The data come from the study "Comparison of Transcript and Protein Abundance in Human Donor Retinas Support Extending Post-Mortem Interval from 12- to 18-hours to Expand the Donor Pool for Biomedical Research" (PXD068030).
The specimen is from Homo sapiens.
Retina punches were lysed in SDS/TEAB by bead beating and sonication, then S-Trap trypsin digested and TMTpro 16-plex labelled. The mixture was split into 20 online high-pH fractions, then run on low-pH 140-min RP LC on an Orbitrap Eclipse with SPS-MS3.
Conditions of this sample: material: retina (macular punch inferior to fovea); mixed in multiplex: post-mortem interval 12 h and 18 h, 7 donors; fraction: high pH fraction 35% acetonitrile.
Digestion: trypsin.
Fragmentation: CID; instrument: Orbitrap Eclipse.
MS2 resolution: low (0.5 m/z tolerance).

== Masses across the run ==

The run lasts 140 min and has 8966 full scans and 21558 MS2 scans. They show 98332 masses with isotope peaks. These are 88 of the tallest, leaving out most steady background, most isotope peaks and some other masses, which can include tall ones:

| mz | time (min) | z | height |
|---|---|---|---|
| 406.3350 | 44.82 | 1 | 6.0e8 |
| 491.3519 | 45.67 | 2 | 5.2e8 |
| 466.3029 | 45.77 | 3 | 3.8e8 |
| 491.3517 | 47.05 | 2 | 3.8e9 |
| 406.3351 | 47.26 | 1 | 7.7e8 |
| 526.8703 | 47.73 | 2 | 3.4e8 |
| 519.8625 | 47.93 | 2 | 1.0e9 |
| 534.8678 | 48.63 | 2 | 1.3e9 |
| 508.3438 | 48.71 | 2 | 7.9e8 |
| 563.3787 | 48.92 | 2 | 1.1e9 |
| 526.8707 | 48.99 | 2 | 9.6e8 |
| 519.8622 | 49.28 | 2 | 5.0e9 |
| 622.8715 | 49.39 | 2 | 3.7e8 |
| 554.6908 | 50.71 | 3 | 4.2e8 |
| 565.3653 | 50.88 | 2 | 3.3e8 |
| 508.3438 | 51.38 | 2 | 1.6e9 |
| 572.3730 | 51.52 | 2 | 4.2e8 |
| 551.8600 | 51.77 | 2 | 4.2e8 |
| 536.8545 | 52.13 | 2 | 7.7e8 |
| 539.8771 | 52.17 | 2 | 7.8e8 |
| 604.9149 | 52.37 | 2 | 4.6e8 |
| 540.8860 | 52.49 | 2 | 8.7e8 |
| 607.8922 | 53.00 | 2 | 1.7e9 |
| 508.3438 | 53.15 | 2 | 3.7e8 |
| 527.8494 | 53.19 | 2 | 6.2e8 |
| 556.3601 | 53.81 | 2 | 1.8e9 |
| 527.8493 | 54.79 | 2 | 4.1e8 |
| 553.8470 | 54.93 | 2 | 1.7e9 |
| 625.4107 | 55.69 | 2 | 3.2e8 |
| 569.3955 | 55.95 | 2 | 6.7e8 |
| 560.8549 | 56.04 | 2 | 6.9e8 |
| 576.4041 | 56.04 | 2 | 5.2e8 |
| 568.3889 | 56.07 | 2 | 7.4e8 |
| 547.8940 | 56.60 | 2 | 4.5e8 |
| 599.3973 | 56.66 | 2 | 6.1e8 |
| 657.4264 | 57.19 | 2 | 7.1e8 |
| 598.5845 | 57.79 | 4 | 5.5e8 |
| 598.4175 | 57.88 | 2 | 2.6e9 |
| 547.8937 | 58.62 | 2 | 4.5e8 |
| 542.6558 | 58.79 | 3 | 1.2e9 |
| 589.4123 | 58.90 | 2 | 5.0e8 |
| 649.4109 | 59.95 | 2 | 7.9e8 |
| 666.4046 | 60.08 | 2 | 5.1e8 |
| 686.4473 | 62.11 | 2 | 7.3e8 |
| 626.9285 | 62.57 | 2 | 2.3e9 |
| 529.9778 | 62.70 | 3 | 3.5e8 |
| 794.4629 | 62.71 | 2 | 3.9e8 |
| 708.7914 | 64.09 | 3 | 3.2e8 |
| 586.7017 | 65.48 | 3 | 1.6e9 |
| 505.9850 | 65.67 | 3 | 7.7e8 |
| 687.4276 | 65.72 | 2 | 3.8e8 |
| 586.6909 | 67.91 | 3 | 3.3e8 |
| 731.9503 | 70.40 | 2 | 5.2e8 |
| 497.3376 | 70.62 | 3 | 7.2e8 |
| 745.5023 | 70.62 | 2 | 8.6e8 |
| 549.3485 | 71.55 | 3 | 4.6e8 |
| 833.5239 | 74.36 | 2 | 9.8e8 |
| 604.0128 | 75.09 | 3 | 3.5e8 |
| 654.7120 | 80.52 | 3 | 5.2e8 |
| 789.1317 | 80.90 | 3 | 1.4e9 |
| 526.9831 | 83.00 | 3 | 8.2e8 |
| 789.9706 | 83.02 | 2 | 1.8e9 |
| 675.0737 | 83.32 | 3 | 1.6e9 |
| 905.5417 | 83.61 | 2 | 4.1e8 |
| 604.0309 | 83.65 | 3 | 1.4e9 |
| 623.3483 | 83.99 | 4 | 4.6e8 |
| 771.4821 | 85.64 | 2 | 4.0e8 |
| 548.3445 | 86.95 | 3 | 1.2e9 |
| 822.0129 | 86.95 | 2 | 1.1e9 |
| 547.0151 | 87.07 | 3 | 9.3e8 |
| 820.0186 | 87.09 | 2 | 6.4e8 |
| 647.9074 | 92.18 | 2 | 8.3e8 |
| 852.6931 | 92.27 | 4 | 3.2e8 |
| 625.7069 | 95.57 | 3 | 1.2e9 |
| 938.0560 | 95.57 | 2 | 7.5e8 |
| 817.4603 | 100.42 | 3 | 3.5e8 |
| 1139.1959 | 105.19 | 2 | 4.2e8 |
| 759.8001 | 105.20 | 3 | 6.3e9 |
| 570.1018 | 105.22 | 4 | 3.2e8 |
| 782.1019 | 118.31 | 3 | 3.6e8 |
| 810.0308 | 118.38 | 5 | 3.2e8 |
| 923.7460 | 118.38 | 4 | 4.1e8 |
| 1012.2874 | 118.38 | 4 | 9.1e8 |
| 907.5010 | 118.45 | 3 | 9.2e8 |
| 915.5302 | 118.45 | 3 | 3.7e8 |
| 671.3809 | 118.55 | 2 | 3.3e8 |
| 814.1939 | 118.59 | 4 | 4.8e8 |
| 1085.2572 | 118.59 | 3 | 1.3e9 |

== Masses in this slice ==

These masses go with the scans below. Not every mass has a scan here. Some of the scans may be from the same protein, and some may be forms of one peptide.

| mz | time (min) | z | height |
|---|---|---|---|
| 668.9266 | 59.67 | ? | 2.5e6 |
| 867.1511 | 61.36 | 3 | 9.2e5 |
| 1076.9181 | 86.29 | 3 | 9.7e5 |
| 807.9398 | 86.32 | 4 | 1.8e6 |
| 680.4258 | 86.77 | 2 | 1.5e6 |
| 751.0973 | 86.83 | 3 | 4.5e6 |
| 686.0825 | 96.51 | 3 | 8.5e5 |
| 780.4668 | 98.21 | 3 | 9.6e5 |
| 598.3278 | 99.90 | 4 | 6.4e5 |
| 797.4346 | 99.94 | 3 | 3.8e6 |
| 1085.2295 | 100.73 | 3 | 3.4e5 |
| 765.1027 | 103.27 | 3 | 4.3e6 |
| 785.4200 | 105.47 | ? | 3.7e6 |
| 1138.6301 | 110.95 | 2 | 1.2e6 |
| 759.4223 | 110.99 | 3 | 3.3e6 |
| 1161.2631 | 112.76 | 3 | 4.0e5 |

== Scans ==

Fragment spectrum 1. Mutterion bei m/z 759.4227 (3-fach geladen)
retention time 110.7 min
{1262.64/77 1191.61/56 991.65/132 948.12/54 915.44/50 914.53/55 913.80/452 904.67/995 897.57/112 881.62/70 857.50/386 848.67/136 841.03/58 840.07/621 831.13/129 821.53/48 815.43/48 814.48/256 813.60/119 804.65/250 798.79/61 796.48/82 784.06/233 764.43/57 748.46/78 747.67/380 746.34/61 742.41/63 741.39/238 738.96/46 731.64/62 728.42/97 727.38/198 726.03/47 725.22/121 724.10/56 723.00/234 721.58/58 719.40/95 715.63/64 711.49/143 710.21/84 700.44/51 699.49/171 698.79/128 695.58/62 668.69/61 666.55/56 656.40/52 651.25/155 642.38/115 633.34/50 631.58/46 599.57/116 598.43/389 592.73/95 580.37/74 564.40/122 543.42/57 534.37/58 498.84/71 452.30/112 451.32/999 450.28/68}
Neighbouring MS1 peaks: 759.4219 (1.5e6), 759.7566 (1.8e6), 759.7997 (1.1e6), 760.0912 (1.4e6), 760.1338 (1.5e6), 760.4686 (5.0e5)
Peptide: LYSTWIGGSILASLDTFK[TMTpro] [almost certain]
From: Beta-centractin (ACTR1B, P42025) (or a close relative)
Identified fragments:
y(1)	451.32
y(1) isotope	452.30
y(7)^2+	543.42
y(2)-18	580.37
y(2)	598.43
y(2) isotope	599.57
b(5)-18	633.34
b(5)	651.25
y(9)^2+	656.40
y(3)	699.49
y(3) isotope	700.44
y(11)-18^2+	719.40
b(14)-18^2+	723.00
b(6)-18	746.34
b(6)	764.43
y(4)-18	796.48
y(13)-18^2+	804.65
y(13)^2+	813.60
y(4)	814.48
y(4) isotope	815.43
b(7)	821.53
b(16)-18^2+	831.13
b(16)^2+	840.07
y(14)-18^2+	897.57
b(17)-18^2+	904.67
b(17)^2+	913.80
y(16)-18^2+	991.65
b(11)	1191.61
b(12)	1262.64

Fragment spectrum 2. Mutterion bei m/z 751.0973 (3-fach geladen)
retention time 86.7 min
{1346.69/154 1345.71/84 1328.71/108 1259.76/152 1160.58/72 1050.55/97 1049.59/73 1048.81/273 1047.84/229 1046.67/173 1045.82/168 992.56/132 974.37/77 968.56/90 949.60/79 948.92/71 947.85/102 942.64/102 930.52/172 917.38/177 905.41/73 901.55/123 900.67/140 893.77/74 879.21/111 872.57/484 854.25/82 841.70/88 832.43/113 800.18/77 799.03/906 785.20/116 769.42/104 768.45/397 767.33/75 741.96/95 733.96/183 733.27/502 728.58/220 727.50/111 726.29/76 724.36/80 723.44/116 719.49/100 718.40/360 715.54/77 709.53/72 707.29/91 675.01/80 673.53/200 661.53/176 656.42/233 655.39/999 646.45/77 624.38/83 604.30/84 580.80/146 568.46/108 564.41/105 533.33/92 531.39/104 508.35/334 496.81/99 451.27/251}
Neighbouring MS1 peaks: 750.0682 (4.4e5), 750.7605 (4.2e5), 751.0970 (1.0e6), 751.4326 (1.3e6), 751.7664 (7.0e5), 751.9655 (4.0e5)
Peptide: [TMTpro]-TQALPDMVVSHLFGK[TMTpro] [almost certain]
From: Protein NDRG1 (NDRG1, Q92597)
Identified fragments:
y(1)	451.27
y(6)^2+	496.81
y(2)	508.35
b(7)^2+	531.39
b(8)^2+	580.80
y(3)	655.39
y(3) isotope	656.42
y(9)^2+	661.53
b(4)	718.40
b(4) isotope	719.49
b(11)-18^2+	733.27
y(11)^2+	767.33
y(4)	768.45
y(4) isotope	769.42
b(12)^2+	799.03
b(13)^2+	872.57
y(5)	905.41
b(6)	930.52
y(6)	992.56
b(8)	1160.58
b(9)	1259.76
b(10)-18	1328.71
b(10)	1346.69

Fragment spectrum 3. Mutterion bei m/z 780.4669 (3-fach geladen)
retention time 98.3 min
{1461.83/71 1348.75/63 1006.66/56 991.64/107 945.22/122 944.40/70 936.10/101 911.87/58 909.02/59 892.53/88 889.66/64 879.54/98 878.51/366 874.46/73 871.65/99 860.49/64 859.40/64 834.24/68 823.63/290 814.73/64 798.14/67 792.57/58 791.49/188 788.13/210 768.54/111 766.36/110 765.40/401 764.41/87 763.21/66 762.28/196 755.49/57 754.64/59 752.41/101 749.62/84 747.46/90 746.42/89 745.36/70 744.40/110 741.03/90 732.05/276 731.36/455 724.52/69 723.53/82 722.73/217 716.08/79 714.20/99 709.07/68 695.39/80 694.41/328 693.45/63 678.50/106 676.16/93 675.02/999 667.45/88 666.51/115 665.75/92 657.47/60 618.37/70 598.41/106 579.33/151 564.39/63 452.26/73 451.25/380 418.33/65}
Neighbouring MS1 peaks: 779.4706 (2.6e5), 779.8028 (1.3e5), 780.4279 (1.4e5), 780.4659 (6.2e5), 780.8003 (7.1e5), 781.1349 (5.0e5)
Peptide: [TMTpro]-IFLLTNNN[Deamidated]LLLADQK[TMTpro] [about even] or [TMTpro]-IFLLTNN[Deamidated]NLLLADQK[TMTpro] [about even] or [TMTpro]-IFLLTN[Deamidated]NNLLLADQK[TMTpro] [less likely]
Same sequence; the site is what is uncertain.
From: Unconventional myosin-Ib (MYO1B, O43795)
Identified fragments (top candidate):
b(1)	418.33
y(1)	451.25
y(1) isotope	452.26
y(2)	579.33
b(8)^2+	618.37
b(9)^2+	675.02
b(3)	678.50
y(3)	694.41
y(3) isotope	695.39
b(10)^2+	731.36
y(4)-18	747.46
y(4)	765.40
y(4) isotope	766.36
b(11)^2+	788.13
b(4)	791.49
b(4) isotope	792.57
b(12)^2+	823.63
y(5)-18	860.49
b(5)-18	874.46
y(5)	878.51
y(5) isotope	879.54
b(5)	892.53
b(14)-18^2+	936.10
b(14)^2+	945.22
y(6)	991.64
b(6)	1006.66
b(9)	1348.75
b(10)	1461.83

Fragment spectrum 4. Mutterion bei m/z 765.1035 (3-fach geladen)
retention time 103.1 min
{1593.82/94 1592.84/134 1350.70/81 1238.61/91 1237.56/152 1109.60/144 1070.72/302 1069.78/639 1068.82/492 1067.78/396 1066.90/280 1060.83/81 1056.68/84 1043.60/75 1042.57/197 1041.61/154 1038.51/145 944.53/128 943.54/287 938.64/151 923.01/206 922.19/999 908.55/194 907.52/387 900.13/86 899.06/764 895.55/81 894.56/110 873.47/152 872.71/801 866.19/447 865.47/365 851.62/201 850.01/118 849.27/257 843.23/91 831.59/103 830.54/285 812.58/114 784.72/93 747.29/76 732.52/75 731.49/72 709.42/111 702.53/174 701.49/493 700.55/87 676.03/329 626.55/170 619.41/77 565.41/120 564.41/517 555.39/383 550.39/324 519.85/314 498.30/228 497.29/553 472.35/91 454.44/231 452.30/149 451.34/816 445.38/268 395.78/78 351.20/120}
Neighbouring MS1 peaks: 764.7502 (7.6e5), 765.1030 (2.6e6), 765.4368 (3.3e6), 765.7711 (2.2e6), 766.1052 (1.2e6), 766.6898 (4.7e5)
Peptide: [TMTpro]-LC[Carbamidomethyl]ETVMAQILEHLK[TMTpro] [almost certain]
From: VPS35 endosomal protein-sorting factor-like (VPS35L, Q7Z3J2)
Identified fragments:
y(3)^2+	351.20
y(7)^3+	395.78
y(1)	451.34
y(1) isotope	452.30
b(5)^2+	454.44
y(5)^2+	472.35
b(6)^2+	519.85
a(2)	550.39
b(7)^2+	555.39
y(2)	564.41
y(2) isotope	565.41
b(9)^2+	676.03
y(3)	701.49
y(3) isotope	702.53
b(10)^2+	732.52
y(4)-18	812.58
y(4)	830.54
y(4) isotope	831.59
b(12)^2+	865.47
b(5)	907.52
b(5) isotope	908.55
b(13)^2+	922.19
y(13)^2+	938.64
y(5)	943.54
y(5) isotope	944.53
b(6)	1038.51
y(6)	1056.68
b(7)	1109.60
b(8)	1237.56
b(8) isotope	1238.61
b(9)	1350.70
b(11)	1592.84
b(11) isotope	1593.82

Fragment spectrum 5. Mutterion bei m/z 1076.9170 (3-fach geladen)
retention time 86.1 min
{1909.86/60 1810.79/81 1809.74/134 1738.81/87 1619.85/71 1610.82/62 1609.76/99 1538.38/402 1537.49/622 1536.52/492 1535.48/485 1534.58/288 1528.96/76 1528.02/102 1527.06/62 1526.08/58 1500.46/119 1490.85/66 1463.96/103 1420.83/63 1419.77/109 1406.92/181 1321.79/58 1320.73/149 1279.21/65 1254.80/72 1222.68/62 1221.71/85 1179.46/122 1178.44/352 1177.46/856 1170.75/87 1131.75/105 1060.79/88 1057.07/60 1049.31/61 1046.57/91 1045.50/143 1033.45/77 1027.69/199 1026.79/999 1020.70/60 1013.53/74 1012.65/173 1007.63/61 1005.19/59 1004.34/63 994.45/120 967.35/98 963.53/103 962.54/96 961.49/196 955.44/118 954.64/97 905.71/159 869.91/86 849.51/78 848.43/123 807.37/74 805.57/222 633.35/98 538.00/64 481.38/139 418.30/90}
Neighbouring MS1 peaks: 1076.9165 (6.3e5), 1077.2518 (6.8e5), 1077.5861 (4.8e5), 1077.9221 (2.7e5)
Peptide: [TMTpro]-LTNTNLLFVVAEK[TMTpro]PLC[Carbamidomethyl]SQC[Carbamidomethyl]EAGR [almost certain]
From: Voltage-dependent calcium channel subunit alpha-2/delta-2 (CACNA2D2, Q9NY47)
Identified fragments:
b(1)	418.30
b(6)^2+	481.38
b(3)	633.35
y(11)^2+	805.57
y(7)	807.37
b(5)	848.43
b(5) isotope	849.51
y(12)^2+	869.91
y(13)^2+	905.71
y(14)^2+	955.44
b(6)	961.49
b(6) isotope	962.54
y(8)	967.35
y(15)^2+	1004.34
b(13)^2+	1026.79
b(15)^2+	1131.75
y(10)	1177.46
y(10) isotope	1178.44
b(8)	1221.71
b(8) isotope	1222.68
b(9)	1320.73
b(9) isotope	1321.79
b(10)	1419.77
b(10) isotope	1420.83
b(20)^2+	1463.96
b(11)	1490.85
b(22)^2+	1528.02
y(11)	1609.76
y(11) isotope	1610.82
b(12)	1619.85
y(12)	1738.81
y(13)	1809.74
y(13) isotope	1810.79

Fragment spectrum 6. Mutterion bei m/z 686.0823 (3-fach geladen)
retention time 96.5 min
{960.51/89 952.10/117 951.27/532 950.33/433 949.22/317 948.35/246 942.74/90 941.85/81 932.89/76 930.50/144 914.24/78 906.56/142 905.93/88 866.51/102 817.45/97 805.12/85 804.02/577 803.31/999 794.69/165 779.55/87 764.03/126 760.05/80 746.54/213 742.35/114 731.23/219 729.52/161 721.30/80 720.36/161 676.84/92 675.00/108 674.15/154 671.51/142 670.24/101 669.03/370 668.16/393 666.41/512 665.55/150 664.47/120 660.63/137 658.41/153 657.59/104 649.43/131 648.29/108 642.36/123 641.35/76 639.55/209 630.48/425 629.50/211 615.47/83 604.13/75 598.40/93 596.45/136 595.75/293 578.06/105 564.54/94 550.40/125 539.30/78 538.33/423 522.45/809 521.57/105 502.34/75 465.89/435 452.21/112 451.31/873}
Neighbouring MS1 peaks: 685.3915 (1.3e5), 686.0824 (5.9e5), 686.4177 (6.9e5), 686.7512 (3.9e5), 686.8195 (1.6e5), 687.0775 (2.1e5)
Peptide: [TMTpro]-GNLEVLLFSIQSK[TMTpro] [almost certain]
From: Spectrin beta chain, non-erythrocytic 4 (SPTBN4, Q9H254)
Identified fragments:
y(1)	451.31
y(1) isotope	452.21
b(6)^2+	465.89
b(7)^2+	522.45
y(2)	538.33
y(2) isotope	539.30
b(9)-18^2+	630.48
b(9)^2+	639.55
y(3)	666.41
b(11)^2+	760.05
y(4)	779.55
b(12)^2+	803.31
b(5)	817.45
y(5)	866.51
b(6)	930.50

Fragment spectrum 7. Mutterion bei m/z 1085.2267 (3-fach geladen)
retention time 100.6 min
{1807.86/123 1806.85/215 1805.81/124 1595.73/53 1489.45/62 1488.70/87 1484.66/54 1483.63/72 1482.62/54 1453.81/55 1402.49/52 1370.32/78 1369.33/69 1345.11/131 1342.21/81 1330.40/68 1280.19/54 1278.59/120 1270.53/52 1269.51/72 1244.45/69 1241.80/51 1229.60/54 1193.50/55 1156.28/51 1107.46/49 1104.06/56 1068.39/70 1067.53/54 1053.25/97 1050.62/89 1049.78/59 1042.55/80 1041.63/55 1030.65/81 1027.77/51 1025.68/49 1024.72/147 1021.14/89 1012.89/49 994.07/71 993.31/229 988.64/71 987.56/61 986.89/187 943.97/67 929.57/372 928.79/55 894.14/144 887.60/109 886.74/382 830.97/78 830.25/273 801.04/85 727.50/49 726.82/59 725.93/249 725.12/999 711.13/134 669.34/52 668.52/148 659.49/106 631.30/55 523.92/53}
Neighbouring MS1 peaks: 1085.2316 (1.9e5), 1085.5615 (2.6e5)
Peptide: [TMTpro]-AIYHSLGMTGIPIINVNNNC[Carbamidomethyl]ATGSTALF [almost certain]
From: Sterol carrier protein 2 (SCP2, P22307)
Identified fragments:
b(7)^2+	523.92
b(10)^2+	668.52
b(11)^2+	725.12
b(13)^2+	830.25
b(14)^2+	886.74
b(16)^2+	993.31
b(18)^2+	1107.46
b(20)^2+	1244.45
y(12)	1269.51
y(12) isotope	1270.53
b(9)	1278.59
b(22)^2+	1330.40
b(24)^2+	1402.49
y(14)	1482.62
b(26)^2+	1488.70
y(15)	1595.73
y(17)	1805.81

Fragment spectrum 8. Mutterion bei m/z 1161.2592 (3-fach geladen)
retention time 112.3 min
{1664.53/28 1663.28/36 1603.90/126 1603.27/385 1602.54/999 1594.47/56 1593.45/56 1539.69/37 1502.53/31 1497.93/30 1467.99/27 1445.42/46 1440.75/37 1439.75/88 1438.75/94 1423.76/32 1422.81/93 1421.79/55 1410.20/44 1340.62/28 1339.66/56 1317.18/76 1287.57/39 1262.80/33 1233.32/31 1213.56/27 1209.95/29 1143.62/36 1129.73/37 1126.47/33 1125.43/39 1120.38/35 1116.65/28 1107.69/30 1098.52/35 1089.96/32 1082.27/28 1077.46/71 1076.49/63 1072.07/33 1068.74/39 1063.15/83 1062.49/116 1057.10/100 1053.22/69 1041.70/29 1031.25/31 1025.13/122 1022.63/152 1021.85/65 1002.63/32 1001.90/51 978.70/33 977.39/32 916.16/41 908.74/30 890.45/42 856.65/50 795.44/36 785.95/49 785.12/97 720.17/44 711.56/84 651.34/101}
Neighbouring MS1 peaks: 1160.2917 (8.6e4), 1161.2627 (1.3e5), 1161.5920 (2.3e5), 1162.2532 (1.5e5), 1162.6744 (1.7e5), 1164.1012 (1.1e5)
Peptide: unknown

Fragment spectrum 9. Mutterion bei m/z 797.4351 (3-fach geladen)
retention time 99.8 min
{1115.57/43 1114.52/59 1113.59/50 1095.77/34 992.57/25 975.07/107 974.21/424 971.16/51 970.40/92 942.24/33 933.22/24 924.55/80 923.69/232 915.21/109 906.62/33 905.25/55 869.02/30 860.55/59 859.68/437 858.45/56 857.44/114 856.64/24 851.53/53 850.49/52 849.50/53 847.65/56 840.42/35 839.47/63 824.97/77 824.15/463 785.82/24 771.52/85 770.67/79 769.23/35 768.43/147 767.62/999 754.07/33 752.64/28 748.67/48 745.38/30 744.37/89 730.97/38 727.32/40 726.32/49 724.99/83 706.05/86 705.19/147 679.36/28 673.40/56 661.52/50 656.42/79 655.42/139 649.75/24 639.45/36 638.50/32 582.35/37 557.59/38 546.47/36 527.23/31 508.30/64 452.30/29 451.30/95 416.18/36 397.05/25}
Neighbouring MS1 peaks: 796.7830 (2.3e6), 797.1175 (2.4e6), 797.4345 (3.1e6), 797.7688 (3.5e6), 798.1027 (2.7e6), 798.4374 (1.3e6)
Against scan 2, the neutral mass is about 139.01 Da heavier. Shared peaks include scan 2's y(1), y(2), y(3), y(6), y(9)^2+ and y(11)^2+. Shifted by that mass: that scan's b(4) to 857.44 (b(8) here).
Peptide: ISGWTQALPDMVVSHLFGK[TMTpro] [almost certain]
From: Protein NDRG1 (NDRG1, Q92597)
Identified fragments:
y(1)	451.30
y(1) isotope	452.30
y(2)	508.30
b(5)-18	527.23
y(3)	655.42
y(3) isotope	656.42
y(9)^2+	661.52
b(6)	673.40
y(17)-18^3+ or y(17)-17^3+	724.99
b(7)-18	726.32
b(7)	744.37
b(7) isotope	745.38
y(11)^2+	767.62
y(12)^2+	824.15
b(8)-18	839.47
b(8)	857.44
b(8) isotope	858.45
y(13)^2+	859.68
y(14)^2+	923.69
b(18)^2+	970.40
y(15)^2+	974.21
y(6)	992.57
y(17)^2+	1095.77

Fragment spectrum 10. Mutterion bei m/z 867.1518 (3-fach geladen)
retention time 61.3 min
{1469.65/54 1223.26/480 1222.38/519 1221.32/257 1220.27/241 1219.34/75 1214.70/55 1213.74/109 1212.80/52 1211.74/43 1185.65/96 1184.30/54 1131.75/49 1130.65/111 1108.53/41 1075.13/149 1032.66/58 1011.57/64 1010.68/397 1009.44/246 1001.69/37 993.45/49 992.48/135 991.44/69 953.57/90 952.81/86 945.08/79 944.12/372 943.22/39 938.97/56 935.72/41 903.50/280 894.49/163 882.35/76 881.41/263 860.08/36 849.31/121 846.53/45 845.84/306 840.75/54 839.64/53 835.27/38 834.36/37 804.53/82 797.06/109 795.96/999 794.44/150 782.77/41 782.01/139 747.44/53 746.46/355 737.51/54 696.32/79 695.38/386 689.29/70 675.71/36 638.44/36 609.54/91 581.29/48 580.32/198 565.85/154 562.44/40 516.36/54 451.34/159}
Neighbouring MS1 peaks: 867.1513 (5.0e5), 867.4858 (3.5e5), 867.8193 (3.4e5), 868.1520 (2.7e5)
Peptide: [TMTpro]-K[TMTpro]FFVSC[Carbamidomethyl]NVQSVDEK[TMTpro] [almost certain]
From: Acyl-coenzyme A thioesterase THEM4 (THEM4, Q5T1C6)
Identified fragments:
y(1)	451.34
b(3)^2+	516.36
b(4)^2+	565.85
y(2)	580.32
y(2) isotope	581.29
b(5)^2+	609.54
y(3)	695.38
y(3) isotope	696.32
b(1)	737.51
b(7)^2+	746.46
y(4)	794.44
b(8)^2+	795.96
y(12)-18^2+	849.31
b(9)^2+	860.08
y(5)	881.41
y(5) isotope	882.35
b(10)-18^2+	894.49
b(10)^2+	903.50
b(11)-18^2+	944.12
b(11)^2+	952.81
y(6)-18	991.44
y(6)-17	992.48
y(6)-17 isotope	993.45
y(6)	1009.44
b(12)^2+	1010.68
b(13)^2+	1075.13
y(7)	1108.53
b(4)	1130.65
b(4) isotope	1131.75
y(10)	1469.65

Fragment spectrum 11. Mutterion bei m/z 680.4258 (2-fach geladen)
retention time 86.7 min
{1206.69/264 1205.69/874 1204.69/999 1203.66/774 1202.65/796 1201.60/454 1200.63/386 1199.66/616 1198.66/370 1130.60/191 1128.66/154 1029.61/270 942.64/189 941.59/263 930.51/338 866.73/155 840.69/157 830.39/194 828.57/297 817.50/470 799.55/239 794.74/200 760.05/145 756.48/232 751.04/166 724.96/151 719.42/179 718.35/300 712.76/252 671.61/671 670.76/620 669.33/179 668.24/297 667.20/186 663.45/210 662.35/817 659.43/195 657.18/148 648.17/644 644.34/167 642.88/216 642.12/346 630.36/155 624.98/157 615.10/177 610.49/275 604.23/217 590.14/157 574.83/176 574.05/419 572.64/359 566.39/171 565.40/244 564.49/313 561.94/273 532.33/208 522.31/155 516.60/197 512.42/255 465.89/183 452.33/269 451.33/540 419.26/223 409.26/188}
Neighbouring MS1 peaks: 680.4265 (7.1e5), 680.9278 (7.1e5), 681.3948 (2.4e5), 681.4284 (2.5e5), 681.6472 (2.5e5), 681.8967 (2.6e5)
Peptide: [TMTpro]-NLWVLVVGR [highly likely]
From: Carboxypeptidase M (CPM, P14384)
Identified fragments:
b(1)	419.26
b(2)	532.33
parent-18^2+	671.61
b(3)	718.35
b(3) isotope	719.42
b(4)	817.50
y(7)	828.57
b(5)	930.51
y(8)	941.59
y(8) isotope	942.64
b(6)	1029.61
b(7)	1128.66

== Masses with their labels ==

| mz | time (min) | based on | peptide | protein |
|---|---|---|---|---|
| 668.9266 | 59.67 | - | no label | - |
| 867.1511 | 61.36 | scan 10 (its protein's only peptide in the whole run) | [TMTpro]-K[TMTpro]FFVSC[Carbamidomethyl]NVQSVDEK[TMTpro] | THEM4 (rests on one peptide) |
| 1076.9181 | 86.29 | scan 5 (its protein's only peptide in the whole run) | [TMTpro]-LTNTNLLFVVAEK[TMTpro]PLC[Carbamidomethyl]SQC[Carbamidomethyl]EAGR | CACNA2D2 (rests on one peptide) |
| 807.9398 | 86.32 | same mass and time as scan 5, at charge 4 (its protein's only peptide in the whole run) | [TMTpro]-LTNTNLLFVVAEK[TMTpro]PLC[Carbamidomethyl]SQC[Carbamidomethyl]EAGR | CACNA2D2 (rests on one peptide) |
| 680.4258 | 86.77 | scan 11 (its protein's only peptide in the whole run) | [TMTpro]-NLWVLVVGR | CPM (rests on one peptide) |
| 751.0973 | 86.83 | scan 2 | [TMTpro]-TQALPDMVVSHLFGK[TMTpro] | NDRG1 |
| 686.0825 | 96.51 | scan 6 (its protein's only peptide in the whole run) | [TMTpro]-GNLEVLLFSIQSK[TMTpro] | SPTBN4 (rests on one peptide) |
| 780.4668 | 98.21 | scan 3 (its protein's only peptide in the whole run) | [TMTpro]-IFLLTNNN[Deamidated]LLLADQK[TMTpro] (site uncertain) | MYO1B (rests on one peptide) |
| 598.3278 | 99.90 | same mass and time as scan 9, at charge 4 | ISGWTQALPDMVVSHLFGK[TMTpro] | NDRG1 |
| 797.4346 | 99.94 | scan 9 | ISGWTQALPDMVVSHLFGK[TMTpro] | NDRG1 |
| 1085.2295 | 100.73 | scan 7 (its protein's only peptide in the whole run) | [TMTpro]-AIYHSLGMTGIPIINVNNNC[Carbamidomethyl]ATGSTALF | SCP2 (rests on one peptide) |
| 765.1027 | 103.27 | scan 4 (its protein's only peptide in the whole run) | [TMTpro]-LC[Carbamidomethyl]ETVMAQILEHLK[TMTpro] | VPS35L (rests on one peptide) |
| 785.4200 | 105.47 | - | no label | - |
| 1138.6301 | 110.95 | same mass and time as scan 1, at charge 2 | LYSTWIGGSILASLDTFK[TMTpro] | ACTR1B (or a close relative) |
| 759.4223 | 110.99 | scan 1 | LYSTWIGGSILASLDTFK[TMTpro] | ACTR1B (or a close relative) |
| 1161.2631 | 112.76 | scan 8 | no label | - |

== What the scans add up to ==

- Scans 2 and 9: 2 peptides of Protein NDRG1 (NDRG1, Q92597). These scans cover residues 180-198 of its 394 residues.